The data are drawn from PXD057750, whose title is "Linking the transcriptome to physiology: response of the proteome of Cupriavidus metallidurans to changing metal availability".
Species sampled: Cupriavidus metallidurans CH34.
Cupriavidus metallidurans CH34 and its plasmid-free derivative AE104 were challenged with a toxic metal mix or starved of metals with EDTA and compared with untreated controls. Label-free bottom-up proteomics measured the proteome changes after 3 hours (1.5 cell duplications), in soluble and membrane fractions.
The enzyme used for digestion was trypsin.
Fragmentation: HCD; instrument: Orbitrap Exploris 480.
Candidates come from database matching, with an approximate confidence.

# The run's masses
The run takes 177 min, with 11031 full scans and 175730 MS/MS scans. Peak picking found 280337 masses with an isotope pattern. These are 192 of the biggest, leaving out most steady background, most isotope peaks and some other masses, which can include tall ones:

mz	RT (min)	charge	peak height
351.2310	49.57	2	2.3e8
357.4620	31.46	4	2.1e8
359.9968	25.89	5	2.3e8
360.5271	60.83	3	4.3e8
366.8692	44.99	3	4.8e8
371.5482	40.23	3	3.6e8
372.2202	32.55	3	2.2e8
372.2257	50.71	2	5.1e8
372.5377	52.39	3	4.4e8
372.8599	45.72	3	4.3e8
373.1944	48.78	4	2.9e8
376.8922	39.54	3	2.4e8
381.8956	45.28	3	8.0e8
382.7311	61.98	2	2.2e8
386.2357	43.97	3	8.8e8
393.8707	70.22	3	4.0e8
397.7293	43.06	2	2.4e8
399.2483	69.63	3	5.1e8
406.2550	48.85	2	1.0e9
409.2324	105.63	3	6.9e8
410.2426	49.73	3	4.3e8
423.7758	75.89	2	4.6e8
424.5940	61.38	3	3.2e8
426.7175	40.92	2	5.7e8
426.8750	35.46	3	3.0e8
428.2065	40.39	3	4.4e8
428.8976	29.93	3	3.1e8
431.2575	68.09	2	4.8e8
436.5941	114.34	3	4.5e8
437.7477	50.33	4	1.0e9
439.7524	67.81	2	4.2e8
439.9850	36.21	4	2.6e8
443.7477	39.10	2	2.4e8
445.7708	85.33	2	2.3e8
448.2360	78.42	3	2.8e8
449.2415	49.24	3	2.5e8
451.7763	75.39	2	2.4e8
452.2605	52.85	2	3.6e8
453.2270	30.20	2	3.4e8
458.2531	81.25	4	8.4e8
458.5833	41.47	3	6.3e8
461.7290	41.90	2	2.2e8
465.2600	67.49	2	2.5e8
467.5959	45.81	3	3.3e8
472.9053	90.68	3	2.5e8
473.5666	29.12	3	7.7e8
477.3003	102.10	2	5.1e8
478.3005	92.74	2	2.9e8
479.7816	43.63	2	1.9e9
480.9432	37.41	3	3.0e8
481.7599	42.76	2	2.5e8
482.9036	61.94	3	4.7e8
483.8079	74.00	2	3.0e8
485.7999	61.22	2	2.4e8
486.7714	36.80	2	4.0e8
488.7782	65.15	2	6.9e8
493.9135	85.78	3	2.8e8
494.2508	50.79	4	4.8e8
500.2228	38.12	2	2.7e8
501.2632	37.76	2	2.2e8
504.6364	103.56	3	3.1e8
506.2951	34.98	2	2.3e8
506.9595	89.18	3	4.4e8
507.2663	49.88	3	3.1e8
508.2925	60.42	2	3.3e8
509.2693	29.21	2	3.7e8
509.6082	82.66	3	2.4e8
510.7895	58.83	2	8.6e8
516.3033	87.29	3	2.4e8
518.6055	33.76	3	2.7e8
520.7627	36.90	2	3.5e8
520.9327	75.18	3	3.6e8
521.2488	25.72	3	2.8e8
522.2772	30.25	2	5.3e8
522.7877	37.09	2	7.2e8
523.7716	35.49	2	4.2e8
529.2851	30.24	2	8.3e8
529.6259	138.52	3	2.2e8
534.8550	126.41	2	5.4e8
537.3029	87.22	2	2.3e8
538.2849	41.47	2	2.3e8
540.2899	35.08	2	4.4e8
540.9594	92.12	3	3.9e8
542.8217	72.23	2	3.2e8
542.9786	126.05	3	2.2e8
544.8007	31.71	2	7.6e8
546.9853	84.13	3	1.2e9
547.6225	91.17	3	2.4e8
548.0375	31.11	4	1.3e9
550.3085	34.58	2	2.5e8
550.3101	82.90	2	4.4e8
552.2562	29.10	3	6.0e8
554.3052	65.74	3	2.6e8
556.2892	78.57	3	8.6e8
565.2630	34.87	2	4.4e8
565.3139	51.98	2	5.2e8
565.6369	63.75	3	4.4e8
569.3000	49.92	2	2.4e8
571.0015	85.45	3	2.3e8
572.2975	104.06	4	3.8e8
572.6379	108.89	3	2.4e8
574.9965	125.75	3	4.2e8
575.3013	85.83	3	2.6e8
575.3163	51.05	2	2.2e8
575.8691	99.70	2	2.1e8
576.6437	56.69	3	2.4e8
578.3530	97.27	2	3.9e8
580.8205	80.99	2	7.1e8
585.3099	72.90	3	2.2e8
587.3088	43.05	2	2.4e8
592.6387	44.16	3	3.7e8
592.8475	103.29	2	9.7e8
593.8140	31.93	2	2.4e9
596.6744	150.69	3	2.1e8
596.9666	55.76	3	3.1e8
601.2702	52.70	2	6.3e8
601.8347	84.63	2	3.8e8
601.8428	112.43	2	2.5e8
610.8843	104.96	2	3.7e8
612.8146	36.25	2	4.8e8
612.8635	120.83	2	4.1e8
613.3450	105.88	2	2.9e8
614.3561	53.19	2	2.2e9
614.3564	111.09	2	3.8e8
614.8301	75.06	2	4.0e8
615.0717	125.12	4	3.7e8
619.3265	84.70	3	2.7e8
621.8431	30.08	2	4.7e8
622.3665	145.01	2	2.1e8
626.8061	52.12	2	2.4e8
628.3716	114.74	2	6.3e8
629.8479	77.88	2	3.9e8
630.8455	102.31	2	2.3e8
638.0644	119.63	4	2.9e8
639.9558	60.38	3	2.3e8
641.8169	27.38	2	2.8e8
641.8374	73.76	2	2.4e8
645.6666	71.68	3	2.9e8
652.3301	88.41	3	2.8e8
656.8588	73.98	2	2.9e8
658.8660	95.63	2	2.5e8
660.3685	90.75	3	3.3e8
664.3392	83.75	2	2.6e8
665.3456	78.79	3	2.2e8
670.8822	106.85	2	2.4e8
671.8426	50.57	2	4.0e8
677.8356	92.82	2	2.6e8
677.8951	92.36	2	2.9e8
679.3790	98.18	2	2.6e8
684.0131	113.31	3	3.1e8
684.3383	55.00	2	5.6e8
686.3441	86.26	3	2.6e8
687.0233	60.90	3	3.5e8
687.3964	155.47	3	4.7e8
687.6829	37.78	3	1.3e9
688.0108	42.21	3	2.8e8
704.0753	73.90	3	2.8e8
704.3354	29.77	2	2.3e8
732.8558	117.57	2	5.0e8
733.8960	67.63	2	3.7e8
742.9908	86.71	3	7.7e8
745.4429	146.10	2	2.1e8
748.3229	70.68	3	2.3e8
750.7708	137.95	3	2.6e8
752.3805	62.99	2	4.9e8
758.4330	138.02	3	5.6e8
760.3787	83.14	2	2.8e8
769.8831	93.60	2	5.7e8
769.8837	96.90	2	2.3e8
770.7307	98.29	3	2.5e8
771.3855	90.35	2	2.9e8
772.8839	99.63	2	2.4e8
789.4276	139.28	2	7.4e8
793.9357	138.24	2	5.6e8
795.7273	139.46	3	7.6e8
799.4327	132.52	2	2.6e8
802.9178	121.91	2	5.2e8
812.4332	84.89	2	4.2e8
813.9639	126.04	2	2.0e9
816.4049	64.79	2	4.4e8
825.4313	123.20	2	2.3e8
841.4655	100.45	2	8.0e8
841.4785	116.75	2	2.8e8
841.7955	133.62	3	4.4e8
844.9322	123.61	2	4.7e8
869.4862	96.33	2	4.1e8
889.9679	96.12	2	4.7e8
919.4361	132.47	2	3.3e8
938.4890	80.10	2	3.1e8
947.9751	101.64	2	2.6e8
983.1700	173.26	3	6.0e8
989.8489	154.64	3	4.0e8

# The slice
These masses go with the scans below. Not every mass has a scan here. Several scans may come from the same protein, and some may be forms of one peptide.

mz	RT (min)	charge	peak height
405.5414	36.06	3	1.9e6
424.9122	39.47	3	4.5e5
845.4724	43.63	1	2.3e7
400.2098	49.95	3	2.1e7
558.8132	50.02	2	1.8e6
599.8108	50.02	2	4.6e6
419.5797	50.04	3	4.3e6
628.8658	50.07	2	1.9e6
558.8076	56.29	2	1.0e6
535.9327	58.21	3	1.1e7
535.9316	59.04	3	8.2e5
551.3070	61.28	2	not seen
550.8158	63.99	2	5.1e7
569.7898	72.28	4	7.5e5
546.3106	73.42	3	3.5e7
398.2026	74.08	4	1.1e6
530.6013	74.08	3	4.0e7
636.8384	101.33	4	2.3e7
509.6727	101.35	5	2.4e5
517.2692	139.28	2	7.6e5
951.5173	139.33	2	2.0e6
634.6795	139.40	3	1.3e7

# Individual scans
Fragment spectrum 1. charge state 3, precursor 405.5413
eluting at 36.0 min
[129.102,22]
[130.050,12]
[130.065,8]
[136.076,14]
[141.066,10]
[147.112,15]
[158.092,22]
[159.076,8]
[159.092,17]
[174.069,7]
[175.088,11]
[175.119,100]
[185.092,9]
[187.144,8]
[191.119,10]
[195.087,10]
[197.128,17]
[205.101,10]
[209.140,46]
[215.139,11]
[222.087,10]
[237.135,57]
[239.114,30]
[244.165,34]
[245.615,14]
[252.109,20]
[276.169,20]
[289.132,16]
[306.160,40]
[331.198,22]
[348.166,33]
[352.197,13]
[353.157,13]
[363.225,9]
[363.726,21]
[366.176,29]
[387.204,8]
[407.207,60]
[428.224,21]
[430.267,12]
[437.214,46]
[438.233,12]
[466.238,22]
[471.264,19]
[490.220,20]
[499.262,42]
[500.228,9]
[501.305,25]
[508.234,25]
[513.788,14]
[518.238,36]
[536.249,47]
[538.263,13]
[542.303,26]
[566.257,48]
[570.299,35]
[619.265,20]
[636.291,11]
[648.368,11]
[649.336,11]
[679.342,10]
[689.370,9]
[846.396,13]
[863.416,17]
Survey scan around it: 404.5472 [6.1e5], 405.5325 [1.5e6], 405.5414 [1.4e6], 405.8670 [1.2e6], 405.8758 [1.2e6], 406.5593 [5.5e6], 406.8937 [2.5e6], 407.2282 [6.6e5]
Assignments:
175.119: y1+
508.234: y3+
636.291: y4+
863.416: y6+
215.139: b2+
352.197: b3+
466.238: b4+
158.092: y1-NH3+
490.220: y3-H2O+
619.265: y4-NH3+
846.396: y6-NH3+
197.128: b2-H2O+
689.370: b6-H2O+
438.233: b7-H2O++
187.144: a2+
353.157: int THN
159.092: immonium W
Match: LTHNLQWM[Oxidation]R - 75%; LTHNLQW[Oxidation]MR - 25%
The fragments leave the site open.
Protein: Enzyme (Rmet_4770, Q1LDZ4)

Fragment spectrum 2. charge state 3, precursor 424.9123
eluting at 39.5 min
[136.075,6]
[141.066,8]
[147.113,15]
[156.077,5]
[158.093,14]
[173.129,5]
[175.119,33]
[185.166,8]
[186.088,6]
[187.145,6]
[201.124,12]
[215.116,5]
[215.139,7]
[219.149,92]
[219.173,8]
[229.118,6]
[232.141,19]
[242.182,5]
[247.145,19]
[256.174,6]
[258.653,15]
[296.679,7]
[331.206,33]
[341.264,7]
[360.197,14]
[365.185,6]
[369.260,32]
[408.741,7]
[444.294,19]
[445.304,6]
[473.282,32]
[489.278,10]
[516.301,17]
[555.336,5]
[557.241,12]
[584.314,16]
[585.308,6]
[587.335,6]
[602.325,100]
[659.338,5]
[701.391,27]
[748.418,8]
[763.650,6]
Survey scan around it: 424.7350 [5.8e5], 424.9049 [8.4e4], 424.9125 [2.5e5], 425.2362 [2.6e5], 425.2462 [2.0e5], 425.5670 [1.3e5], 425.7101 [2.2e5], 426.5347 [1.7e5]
Assignments:
175.119: y1+
232.141: y2+
331.206: y3+
444.294: y4+
256.174: b2+
369.260: b3+
516.301: b4+
258.653: b4++
587.335: b5+
158.093: y1-NH3+
215.116: y2-NH3+
341.264: a3+
Match: RVLM[Oxidation]ANQLVGR - 99%
Protein: Enzyme (Rmet_4770, Q1LDZ4)
Likely co-fragmented peptide: FVEIANR (2+, m/z 424.73): b2+ 247.145, y3+ 360.197, y4+ 473.282, y5+ 602.325, y6+ 701.391

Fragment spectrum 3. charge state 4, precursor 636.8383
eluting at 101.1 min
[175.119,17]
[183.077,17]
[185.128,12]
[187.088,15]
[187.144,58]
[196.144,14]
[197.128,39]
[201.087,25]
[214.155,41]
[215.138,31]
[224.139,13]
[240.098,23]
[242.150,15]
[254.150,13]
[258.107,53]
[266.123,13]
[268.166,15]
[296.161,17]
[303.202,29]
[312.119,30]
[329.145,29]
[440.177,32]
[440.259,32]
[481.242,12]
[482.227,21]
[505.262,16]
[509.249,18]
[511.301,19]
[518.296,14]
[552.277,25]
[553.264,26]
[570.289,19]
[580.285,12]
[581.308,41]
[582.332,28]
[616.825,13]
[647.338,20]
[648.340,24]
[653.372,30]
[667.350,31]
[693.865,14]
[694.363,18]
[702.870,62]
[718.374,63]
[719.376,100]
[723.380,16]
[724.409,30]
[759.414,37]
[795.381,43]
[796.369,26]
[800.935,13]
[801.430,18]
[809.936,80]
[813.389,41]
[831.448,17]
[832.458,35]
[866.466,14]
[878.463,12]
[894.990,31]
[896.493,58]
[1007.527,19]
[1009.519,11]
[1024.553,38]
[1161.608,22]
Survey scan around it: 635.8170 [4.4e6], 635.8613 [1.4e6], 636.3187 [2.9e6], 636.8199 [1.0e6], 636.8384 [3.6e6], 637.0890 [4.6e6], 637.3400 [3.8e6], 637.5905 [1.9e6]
Assignments:
303.202: y3+
440.259: y4+
511.301: y5+
582.332: y6+
653.372: y7+
724.409: y8+
896.493: y10+
1024.553: y11+
1161.608: y12+
581.308: y12++
616.825: y13++
667.350: y14++
702.870: y15++
759.414: y16++
809.936: y17++
866.466: y18++
894.990: y19++
242.150: b2+
570.289: b6+
813.389: b8+
1007.527: y11-NH3+
693.865: y15-H2O++
694.363: y15-NH3++
800.935: y17-H2O++
801.430: y17-NH3++
224.139: b2-H2O+
296.161: b3-NH3+
481.242: b5-H2O+
482.227: b5-NH3+
552.277: b6-H2O+
553.264: b6-NH3+
795.381: b8-H2O+
796.369: b8-NH3+
1009.519: b10-H2O+
214.155: a2+
183.077: int AE-H2O
185.128: int LA
187.144: int IT-CO
197.128: int IT-H2O
201.087: int AE
215.138: int IT
240.098: int AEG-H2O
258.107: int AEG
266.123: int HQ
329.145: int AEGA
Match: QLAEGAWGITLATAHQTAAAAAHGVK - 99%
Protein: Enzyme (Rmet_4770, Q1LDZ4)

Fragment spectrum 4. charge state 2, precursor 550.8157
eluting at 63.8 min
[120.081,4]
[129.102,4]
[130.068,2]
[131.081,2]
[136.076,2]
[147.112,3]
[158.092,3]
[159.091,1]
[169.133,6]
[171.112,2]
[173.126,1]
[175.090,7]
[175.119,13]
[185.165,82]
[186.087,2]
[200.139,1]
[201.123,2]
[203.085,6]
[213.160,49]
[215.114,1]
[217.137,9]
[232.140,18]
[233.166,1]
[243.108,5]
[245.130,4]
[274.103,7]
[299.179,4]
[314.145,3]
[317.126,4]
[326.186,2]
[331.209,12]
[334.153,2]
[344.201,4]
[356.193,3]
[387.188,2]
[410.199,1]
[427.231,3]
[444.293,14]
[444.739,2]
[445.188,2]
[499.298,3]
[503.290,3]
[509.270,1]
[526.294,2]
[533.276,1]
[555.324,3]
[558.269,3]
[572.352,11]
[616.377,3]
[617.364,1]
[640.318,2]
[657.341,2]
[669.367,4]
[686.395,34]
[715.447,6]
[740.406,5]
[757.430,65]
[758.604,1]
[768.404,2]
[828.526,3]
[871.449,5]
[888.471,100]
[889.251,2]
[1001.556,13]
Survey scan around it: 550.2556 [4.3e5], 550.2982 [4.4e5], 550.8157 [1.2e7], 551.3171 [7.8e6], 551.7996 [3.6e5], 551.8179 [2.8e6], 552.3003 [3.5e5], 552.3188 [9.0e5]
Against scan 2, this peptide measures about 172.10 Da lighter. The peaks in common include scan 2's y1+, y2+, y3+ and y4+. Moved by the same mass: that scan's b4+ to 344.201 (b3+ here).
Assignments:
175.119: y1+
232.140: y2+
331.209: y3+
444.293: y4+
572.352: y5+
686.395: y6+
757.430: y7+
888.471: y8+
444.739: y8++
1001.556: y9+
213.160: b2+
344.201: b3+
657.341: b6+
158.092: y1-NH3+
215.114: y2-NH3+
555.324: y5-NH3+
669.367: y6-NH3+
740.406: y7-NH3+
871.449: y8-NH3+
326.186: b3-H2O+
640.318: b6-NH3+
185.165: a2+
175.090: int MA-CO
186.087: int AN
203.085: int MA
217.137: int LM-CO
243.108: int NQ
245.130: int LM
314.145: int ANQ
317.126: int MAN
356.193: int NQL
427.231: int ANQL
445.188: int MANQ
Match: VLMANQLVGR - 99%
Protein: Enzyme (Rmet_4770, Q1LDZ4)

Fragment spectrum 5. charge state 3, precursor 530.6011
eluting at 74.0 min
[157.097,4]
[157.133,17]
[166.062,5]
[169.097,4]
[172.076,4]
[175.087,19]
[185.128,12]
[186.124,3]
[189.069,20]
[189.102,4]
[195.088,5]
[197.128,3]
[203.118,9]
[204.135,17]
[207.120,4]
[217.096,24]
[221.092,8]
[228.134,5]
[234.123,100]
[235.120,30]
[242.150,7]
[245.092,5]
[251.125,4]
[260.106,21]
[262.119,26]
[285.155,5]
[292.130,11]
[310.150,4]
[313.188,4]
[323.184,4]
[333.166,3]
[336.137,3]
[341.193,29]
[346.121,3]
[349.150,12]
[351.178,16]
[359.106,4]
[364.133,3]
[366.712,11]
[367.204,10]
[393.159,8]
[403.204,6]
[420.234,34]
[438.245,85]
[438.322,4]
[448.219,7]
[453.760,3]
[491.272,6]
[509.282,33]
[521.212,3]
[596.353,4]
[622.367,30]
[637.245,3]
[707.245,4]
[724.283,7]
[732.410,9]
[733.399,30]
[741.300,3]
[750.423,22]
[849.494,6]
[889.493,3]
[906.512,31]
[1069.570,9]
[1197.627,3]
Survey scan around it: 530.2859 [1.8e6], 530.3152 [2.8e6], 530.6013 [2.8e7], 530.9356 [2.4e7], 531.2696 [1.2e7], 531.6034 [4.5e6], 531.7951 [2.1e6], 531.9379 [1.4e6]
Assignments:
204.135: y2+
341.193: y3+
438.245: y4+
509.282: y5+
622.367: y6+
750.423: y7+
849.494: y8+
906.512: y9+
453.760: y9++
1069.570: y10+
1197.627: y12+
262.119: b2+
393.159: b3+
521.212: b5+
741.300: b7+
186.124: y2-H2O+
323.184: y3-H2O+
420.234: y4-H2O+
733.399: y7-NH3+
367.204: y7-NH3++
889.493: y9-NH3+
245.092: b2-NH3+
724.283: b7-NH3+
234.123: a2+
157.097: int GV
157.133: int LA-CO
169.097: int AP
185.128: int LA
189.069: int MG
195.088: int HG
221.092: int YG
228.134: int VQ
235.120: int PH
242.150: int QL
260.106: int MGA
285.155: int GVQ
292.130: int GAY
313.188: int QLA
336.137: int FMG
349.150: int GAYG
448.219: int YGVQ
Match: NFMGAYGVQLAPHGK - 99%
Protein: Enzyme (Rmet_4770, Q1LDZ4)

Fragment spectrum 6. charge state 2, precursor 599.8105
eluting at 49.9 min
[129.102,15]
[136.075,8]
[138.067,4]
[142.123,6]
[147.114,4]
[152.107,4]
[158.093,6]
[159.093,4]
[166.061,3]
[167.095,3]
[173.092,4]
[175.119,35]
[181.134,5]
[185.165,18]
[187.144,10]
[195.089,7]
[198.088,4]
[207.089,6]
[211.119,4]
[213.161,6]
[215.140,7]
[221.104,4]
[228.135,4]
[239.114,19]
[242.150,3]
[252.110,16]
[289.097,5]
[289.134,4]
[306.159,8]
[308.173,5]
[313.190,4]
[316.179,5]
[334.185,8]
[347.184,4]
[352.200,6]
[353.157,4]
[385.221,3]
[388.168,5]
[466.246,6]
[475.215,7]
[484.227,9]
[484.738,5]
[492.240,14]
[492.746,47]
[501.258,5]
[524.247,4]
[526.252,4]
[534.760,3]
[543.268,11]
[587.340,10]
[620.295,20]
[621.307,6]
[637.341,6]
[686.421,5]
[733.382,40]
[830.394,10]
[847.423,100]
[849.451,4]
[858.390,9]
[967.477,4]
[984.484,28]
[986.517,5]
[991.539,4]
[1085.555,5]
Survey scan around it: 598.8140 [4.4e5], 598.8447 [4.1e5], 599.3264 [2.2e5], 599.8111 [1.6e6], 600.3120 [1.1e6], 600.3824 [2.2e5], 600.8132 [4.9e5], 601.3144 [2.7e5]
Assignments:
175.119: y1+
306.159: y2+
492.240: y3+
620.295: y4+
733.382: y5+
847.423: y6+
984.484: y7+
492.746: y7++
543.268: y8++
215.140: b2+
352.200: b3+
466.246: b4+
158.093: y1-NH3+
289.134: y2-NH3+
475.215: y3-NH3+
830.394: y6-NH3+
484.227: y7-NH3++
534.760: y8-NH3++
334.185: b3-H2O+
187.144: a2+
211.119: int TH-CO
221.104: int TH-H2O
228.135: int NL
239.114: int TH
242.150: int LQ
252.110: int HN
353.157: int THN
159.093: immonium W
Match: LTHNLQWMR - 99%
Protein: Enzyme (Rmet_4770, Q1LDZ4)

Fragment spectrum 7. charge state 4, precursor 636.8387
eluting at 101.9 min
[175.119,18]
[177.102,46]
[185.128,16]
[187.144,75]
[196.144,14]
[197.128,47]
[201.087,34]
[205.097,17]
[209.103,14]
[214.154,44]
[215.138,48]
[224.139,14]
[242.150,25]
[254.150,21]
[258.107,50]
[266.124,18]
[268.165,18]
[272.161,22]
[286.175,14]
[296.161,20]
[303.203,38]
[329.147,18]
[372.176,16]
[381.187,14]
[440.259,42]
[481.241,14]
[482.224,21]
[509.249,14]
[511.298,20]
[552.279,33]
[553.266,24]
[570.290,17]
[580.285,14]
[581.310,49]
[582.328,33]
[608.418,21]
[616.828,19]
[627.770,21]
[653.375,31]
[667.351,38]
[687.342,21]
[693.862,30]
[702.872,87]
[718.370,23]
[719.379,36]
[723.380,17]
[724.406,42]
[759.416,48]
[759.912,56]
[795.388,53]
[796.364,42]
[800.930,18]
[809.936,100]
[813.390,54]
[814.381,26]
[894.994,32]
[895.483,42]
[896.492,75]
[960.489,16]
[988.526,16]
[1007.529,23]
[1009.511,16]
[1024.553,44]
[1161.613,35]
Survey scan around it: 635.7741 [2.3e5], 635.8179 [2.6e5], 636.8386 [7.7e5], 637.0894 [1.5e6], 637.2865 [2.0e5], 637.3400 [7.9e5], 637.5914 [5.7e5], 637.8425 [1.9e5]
The same precursor as scan 3. Recurring here: scan 3's y12+, y12++, y13++, y14++, y15++, y16++, y17++ and y19++.
Assignments:
303.203: y3+
440.259: y4+
511.298: y5+
582.328: y6+
653.375: y7+
724.406: y8+
896.492: y10+
1024.553: y11+
1161.613: y12+
581.310: y12++
616.828: y13++
667.351: y14++
702.872: y15++
759.416: y16++
809.936: y17++
894.994: y19++
242.150: b2+
570.290: b6+
813.390: b8+
286.175: y3-NH3+
1007.529: y11-NH3+
693.862: y15-H2O++
800.930: y17-H2O++
224.139: b2-H2O+
296.161: b3-NH3+
481.241: b5-H2O+
482.224: b5-NH3+
552.279: b6-H2O+
553.266: b6-NH3+
796.364: b8-NH3+
1009.511: b10-H2O+
214.154: a2+
185.128: int LA
187.144: int IT-CO
197.128: int IT-H2O
201.087: int AE
209.103: int AH
215.138: int IT
254.150: int GIT-H2O
258.107: int AEG
266.124: int HQ
272.161: int GIT
329.147: int AEGA
381.187: int ATAH
759.912: y16++ isotope
Match: QLAEGAWGITLATAHQTAAAAAHGVK - 99%
Protein: Enzyme (Rmet_4770, Q1LDZ4)

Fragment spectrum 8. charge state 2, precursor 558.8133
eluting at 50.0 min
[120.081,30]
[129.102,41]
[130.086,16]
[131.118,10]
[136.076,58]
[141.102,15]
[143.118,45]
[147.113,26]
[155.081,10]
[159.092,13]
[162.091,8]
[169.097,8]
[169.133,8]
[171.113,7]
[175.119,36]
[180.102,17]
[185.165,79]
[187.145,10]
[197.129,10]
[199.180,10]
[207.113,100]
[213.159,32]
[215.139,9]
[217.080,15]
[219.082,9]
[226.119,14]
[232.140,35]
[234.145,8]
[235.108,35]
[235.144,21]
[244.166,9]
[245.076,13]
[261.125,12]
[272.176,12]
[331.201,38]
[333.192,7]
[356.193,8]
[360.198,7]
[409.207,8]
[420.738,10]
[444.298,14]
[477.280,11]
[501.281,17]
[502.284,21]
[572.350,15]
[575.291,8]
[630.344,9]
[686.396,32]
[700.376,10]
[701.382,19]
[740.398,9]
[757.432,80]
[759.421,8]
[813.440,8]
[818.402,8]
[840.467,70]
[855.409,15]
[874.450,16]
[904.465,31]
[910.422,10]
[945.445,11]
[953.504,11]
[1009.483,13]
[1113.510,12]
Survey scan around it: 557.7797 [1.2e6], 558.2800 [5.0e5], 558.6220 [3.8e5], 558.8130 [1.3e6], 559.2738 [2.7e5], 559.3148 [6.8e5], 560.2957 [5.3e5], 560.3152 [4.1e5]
Compared with scan 4, the neutral mass is about 16.00 Da heavier. Shared peaks include scan 4's b2+, y1+, y2+, y4+, y5+, y6+ and y7+. Shifted by that mass: that scan's b3+ to 360.198, y8+ to 904.465.
Assignments:
175.119: y1+
232.140: y2+
444.298: y4+
572.350: y5+
686.396: y6+
757.432: y7+
904.465: y8+
213.159: b2+
360.198: b3+
740.398: y7-NH3+
840.467: y8-CH4SO+
185.165: a2+
356.193: int NQL
Match: VLM[Oxidation]ANQLVGR - 99%
Protein: Enzyme (Rmet_4770, Q1LDZ4)

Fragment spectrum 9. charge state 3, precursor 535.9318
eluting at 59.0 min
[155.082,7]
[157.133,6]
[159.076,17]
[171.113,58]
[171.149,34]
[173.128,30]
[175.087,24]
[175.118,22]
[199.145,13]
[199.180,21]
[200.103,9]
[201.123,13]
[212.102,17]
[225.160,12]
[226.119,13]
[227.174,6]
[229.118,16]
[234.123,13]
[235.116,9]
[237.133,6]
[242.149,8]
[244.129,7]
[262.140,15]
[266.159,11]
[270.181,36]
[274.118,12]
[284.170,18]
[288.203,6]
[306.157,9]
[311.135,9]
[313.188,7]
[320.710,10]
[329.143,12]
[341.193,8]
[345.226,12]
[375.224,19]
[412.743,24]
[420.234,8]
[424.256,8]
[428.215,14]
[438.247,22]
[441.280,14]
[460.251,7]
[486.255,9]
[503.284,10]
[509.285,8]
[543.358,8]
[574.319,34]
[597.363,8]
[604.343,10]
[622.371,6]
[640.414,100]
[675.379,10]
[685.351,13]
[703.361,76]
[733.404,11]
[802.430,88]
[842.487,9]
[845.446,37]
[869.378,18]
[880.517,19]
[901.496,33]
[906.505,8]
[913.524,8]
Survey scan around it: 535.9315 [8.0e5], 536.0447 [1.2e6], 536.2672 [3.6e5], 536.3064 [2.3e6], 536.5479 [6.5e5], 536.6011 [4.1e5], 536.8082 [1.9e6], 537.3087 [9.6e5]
Relative to scan 5, the neutral mass is about 15.99 Da heavier. Recurring here: scan 5's y3+, y4+, y5+, y6+ and y9+.
Assignments:
341.193: y3+
438.247: y4+
509.285: y5+
622.371: y6+
906.505: y9+
420.234: y4-H2O+
733.404: y7-NH3+
234.123: a2+
Match: NFM[Oxidation]GAYGVQLAPHGK - 90%
Protein: Enzyme (Rmet_4770, Q1LDZ4)
Likely co-fragmented peptide: GLVVEAQLDK (2+, m/z 536.31): b2+ 171.113, y2+ 262.140, b3+ 270.181, y3+ 375.224, y4+ 503.284, y5+ 574.319, y6+ 703.361, y7+ 802.430, y8+ 901.496

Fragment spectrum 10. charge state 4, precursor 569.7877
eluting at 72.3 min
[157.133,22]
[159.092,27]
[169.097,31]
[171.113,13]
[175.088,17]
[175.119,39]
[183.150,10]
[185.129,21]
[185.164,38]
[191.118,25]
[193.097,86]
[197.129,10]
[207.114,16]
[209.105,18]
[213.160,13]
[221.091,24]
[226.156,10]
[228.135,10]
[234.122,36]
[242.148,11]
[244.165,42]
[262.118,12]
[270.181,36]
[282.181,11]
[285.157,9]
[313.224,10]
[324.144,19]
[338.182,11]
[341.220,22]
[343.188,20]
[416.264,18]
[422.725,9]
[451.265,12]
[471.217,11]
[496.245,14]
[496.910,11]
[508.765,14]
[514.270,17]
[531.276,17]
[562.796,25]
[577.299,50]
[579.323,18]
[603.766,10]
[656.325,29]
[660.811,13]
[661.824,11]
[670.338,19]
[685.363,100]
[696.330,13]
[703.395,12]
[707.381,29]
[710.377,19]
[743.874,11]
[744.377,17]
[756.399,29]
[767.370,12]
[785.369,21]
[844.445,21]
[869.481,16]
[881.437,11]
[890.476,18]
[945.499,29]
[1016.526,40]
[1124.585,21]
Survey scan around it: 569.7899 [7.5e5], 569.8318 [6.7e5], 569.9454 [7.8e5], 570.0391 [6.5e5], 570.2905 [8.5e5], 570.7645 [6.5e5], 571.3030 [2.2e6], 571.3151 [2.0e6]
Assignments:
244.165: y2+
890.476: y8+
514.270: y9++
1124.585: y10+
562.796: y10++
262.118: b2+
226.156: y2-H2O+
710.377: y13-NH3++
234.122: a2+
Match: NFMGAYGVQLAPHGK[Carbamidomethyl]TTMAPK - 35%; something unlisted - 65%
Protein: Enzyme (Rmet_4770, Q1LDZ4), if the peptide is right

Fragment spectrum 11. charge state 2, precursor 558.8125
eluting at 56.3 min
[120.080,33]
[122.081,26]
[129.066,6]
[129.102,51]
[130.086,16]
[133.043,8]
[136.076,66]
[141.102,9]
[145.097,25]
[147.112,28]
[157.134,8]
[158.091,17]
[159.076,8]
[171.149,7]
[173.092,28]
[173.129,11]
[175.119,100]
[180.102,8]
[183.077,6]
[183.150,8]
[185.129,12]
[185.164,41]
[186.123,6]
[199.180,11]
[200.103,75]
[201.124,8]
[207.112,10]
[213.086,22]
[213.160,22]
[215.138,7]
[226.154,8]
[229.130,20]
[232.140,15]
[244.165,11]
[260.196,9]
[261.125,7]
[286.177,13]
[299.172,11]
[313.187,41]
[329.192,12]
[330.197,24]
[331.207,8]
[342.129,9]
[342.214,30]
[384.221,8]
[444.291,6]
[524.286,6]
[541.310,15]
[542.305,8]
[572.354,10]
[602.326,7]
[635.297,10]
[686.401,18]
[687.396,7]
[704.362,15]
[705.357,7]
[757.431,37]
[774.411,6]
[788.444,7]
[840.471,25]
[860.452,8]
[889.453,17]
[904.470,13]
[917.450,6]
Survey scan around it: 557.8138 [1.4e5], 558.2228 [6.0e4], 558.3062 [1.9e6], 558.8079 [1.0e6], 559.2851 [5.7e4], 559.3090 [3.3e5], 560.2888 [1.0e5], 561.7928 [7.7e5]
Same precursor as scan 8, but 6 min later. Shared peaks include that scan's b2+, y1+, y2+, y4+, y5+, y6+, y7+ and y8+.
Assignments:
175.119: y1+
232.140: y2+
331.207: y3+
444.291: y4+
572.354: y5+
686.401: y6+
757.431: y7+
904.470: y8+
213.160: b2+
158.091: y1-NH3+
840.471: y8-CH4SO+
185.164: a2+
Match: VLM[Oxidation]ANQLVGR - 99%
Protein: Enzyme (Rmet_4770, Q1LDZ4)

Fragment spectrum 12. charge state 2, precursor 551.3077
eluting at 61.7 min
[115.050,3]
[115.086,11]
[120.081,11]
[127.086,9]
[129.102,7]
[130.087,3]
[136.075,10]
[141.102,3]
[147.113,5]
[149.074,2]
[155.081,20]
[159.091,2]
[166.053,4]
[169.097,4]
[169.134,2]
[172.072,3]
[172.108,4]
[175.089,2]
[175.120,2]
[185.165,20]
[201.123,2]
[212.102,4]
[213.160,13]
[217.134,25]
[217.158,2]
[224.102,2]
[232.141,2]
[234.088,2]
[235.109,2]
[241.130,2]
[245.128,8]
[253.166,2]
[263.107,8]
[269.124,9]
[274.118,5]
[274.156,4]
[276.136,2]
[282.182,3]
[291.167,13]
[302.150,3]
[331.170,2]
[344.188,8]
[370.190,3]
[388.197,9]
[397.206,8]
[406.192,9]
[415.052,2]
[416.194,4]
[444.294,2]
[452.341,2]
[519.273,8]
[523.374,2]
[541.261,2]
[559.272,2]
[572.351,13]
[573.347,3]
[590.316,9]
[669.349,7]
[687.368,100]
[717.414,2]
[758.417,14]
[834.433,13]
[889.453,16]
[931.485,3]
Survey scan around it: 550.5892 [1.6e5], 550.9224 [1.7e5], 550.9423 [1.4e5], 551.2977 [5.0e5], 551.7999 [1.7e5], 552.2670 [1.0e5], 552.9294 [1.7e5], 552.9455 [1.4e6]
Against scan 4, the neutral mass is about 0.98 Da heavier. The peaks in common include scan 4's b2+, y1+, y2+, y4+ and y5+. Moved by the same mass: scan 4's y6+ to 687.368, y7+ to 758.417, y8+ to 889.453.
Assignments:
175.120: y1+
232.141: y2+
444.294: y4+
572.351: y5+
687.368: y6+
344.188: y6++
758.417: y7+
889.453: y8+
213.160: b2+
185.165: a2+
Match: VLMAN[Deamidated]QLVGR - 99%
Protein: Enzyme (Rmet_4770, Q1LDZ4)

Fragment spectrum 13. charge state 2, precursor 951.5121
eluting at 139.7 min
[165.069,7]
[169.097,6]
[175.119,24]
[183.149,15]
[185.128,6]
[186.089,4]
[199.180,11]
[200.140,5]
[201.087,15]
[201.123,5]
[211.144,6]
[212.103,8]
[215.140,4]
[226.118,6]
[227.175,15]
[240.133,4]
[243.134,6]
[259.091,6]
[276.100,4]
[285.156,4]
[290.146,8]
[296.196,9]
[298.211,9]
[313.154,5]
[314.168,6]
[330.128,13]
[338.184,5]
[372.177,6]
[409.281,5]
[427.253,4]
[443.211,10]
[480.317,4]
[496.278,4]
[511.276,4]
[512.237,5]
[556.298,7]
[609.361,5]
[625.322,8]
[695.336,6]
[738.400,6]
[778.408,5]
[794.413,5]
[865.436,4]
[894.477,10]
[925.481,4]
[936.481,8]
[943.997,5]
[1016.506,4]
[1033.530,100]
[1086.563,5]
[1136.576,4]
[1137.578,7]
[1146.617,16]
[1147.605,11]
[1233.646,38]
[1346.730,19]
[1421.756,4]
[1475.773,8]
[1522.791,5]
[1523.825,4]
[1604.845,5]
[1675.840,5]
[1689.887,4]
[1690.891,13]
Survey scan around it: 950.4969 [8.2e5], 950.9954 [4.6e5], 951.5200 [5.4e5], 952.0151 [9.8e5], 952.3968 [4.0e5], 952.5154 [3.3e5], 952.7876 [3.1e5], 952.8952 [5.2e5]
Assignments:
175.119: y1+
290.146: y2+
695.336: y5+
794.413: y6+
865.436: y7+
936.481: y8+
1033.530: y9+
1146.617: y10+
1233.646: y11+
1346.730: y12+
1475.773: y13+
1675.840: y15+
227.175: b2+
298.211: b3+
427.253: b4+
556.298: b5+
1016.506: y9-NH3+
199.180: a2+
169.097: int PA
183.149: int LP-CO
185.128: int LA
201.087: int AE
201.123: int LS
211.144: int LP
215.140: int EL-CO
240.133: int PAA
243.134: int EL
259.091: int EE
314.168: int LAE
330.128: int AEE
372.177: int EEL
443.211: int LAEE
Match: LLAEELSLPAAVLYEDR - 99%
Protein: Enzyme (Rmet_4770, Q1LDZ4)

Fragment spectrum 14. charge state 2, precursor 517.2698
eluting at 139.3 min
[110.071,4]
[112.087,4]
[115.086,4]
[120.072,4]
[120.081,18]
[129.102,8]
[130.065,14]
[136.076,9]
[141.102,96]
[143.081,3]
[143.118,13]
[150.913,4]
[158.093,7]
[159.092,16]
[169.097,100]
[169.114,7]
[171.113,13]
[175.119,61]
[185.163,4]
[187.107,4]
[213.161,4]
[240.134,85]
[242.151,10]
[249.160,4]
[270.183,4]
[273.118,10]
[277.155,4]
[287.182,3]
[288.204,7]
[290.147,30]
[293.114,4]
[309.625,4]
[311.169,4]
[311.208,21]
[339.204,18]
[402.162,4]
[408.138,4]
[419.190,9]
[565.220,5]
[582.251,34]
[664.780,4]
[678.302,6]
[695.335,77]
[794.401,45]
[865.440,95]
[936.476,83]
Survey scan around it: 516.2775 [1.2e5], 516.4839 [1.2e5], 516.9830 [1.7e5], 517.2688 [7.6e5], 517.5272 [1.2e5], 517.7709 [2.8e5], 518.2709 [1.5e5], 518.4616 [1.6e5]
Relative to scan 13, the neutral mass is about 868.48 Da lighter. The peaks in common include that scan's y1+, y2+, y5+, y6+, y7+ and y8+.
Assignments:
175.119: y1+
290.147: y2+
419.190: y3+
582.251: y4+
695.335: y5+
794.401: y6+
865.440: y7+
936.476: y8+
169.097: b2+
240.134: b3+
339.204: b4+
158.093: y1-NH3+
273.118: y2-NH3+
402.162: y3-NH3+
565.220: y4-NH3+
141.102: a2+
311.208: a4+
115.086: int AA-CO
143.081: int AA
143.118: int AV-CO
171.113: int AV
185.163: int VL-CO
213.161: int VL
242.151: int AAV
249.160: int LY-CO
277.155: int LY
293.114: int YE
408.138: int YED
112.087: immonium R-NH3
136.076: immonium Y
Match: PAAVLYEDR - 99%
Protein: Enzyme (Rmet_4770, Q1LDZ4)

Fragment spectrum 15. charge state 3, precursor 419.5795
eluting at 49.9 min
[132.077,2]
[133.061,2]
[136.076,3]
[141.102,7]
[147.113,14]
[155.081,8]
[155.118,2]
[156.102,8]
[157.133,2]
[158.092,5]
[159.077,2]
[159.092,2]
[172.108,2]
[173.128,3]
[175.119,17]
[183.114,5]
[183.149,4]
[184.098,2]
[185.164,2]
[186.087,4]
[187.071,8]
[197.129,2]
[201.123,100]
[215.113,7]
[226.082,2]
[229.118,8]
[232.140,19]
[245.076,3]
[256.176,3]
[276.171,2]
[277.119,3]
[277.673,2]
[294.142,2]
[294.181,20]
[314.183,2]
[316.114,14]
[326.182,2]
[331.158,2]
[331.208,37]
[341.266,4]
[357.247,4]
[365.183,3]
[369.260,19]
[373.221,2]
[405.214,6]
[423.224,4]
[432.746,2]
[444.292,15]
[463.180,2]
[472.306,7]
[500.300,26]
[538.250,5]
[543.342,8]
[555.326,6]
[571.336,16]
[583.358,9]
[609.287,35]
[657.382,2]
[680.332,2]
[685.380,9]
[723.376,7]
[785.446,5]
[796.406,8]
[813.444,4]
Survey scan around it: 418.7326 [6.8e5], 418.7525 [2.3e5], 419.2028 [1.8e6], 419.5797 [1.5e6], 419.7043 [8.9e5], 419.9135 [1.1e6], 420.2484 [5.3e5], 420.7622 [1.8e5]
Against scan 2, the neutral mass is about 16.00 Da lighter. The peaks in common include scan 2's b2+, b3+, y1+, y2+, y3+ and y4+. Moved by the same mass: scan 2's b4+ to 500.300, b5+ to 571.336.
Assignments:
175.119: y1+
232.140: y2+
331.208: y3+
444.292: y4+
256.176: b2+
369.260: b3+
500.300: b4+
571.336: b5+
685.380: b6+
813.444: b7+
158.092: y1-NH3+
215.113: y2-NH3+
314.183: y3-NH3+
555.326: y5-NH3+
796.406: b7-NH3+
341.266: a3+
472.306: a4+
543.342: a5+
657.382: a6+
785.446: a7+
Match: RVLMANQLVGR - 99%
Protein: Enzyme (Rmet_4770, Q1LDZ4)

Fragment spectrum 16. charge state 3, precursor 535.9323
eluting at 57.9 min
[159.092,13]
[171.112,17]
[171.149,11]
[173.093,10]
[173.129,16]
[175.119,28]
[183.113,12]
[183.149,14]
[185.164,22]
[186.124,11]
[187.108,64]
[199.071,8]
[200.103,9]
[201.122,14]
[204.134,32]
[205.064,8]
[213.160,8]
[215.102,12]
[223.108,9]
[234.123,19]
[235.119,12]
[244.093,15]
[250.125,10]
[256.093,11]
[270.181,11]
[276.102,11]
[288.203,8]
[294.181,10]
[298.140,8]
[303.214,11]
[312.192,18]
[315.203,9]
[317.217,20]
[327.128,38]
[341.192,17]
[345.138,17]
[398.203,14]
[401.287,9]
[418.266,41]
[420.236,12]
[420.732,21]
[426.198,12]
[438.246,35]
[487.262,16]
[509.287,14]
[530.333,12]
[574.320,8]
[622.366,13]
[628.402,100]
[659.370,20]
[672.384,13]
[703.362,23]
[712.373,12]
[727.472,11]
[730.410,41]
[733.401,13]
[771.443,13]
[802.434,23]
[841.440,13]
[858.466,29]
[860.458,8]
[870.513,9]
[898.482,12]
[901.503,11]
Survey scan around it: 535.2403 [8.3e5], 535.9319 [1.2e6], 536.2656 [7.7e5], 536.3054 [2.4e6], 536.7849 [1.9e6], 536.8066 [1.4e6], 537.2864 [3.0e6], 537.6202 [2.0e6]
Same precursor as scan 9. Recurring here: that scan's y3+, y4+, y5+ and y6+.
Assignments:
204.134: y2+
341.192: y3+
438.246: y4+
509.287: y5+
622.366: y6+
186.124: y2-H2O+
187.108: y2-NH3+
420.236: y4-H2O+
733.401: y7-NH3+
234.123: a2+
Match: NFM[Oxidation]GAYGVQLAPHGK - 90%
Protein: Enzyme (Rmet_4770, Q1LDZ4)
Likely co-fragmented peptide: DVQAEEILR (2+, m/z 536.79): y1+ 175.119, b2+ 215.102, y2+ 288.203, y3+ 401.287, y4+ 530.333, y5+ 659.370, y6+ 730.410, y7+ 858.466

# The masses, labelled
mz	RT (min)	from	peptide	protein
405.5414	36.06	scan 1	LTHNLQWM[Oxidation]R (site uncertain)	Enzyme (Q1LDZ4)
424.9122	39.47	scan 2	RVLM[Oxidation]ANQLVGR	Enzyme (Q1LDZ4)
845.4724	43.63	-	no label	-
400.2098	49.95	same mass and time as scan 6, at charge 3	LTHNLQWMR	Enzyme (Q1LDZ4)
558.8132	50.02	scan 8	VLM[Oxidation]ANQLVGR	Enzyme (Q1LDZ4)
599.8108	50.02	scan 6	LTHNLQWMR	Enzyme (Q1LDZ4)
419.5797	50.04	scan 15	RVLMANQLVGR	Enzyme (Q1LDZ4)
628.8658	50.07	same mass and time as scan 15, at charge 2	RVLMANQLVGR	Enzyme (Q1LDZ4)
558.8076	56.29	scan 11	VLM[Oxidation]ANQLVGR	Enzyme (Q1LDZ4)
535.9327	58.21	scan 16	NFM[Oxidation]GAYGVQLAPHGK	Enzyme (Q1LDZ4)
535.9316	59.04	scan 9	NFM[Oxidation]GAYGVQLAPHGK	Enzyme (Q1LDZ4)
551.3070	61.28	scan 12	VLMAN[Deamidated]QLVGR	Enzyme (Q1LDZ4)
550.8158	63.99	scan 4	VLMANQLVGR	Enzyme (Q1LDZ4)
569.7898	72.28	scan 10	NFMGAYGVQLAPHGK[Carbamidomethyl]TTMAPK (only a guess)	Enzyme (Q1LDZ4), if the peptide is right
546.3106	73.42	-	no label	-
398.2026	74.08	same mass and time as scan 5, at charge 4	NFMGAYGVQLAPHGK	Enzyme (Q1LDZ4)
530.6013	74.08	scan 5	NFMGAYGVQLAPHGK	Enzyme (Q1LDZ4)
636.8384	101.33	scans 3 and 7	QLAEGAWGITLATAHQTAAAAAHGVK	Enzyme (Q1LDZ4)
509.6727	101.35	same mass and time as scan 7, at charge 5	QLAEGAWGITLATAHQTAAAAAHGVK	Enzyme (Q1LDZ4)
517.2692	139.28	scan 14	PAAVLYEDR	Enzyme (Q1LDZ4)
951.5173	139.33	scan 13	LLAEELSLPAAVLYEDR	Enzyme (Q1LDZ4)
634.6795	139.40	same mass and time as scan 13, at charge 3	LLAEELSLPAAVLYEDR	Enzyme (Q1LDZ4)

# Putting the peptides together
- Scans 1, 2, 3, 4, 5, 6, 7, 8, 9, 11, 12, 13, 14, 15 and 16: 7 peptides of Enzyme (Rmet_4770, Q1LDZ4). These scans cover residues 37-77 and 88-124 of its 423 residues. Scan 10 may belong here too.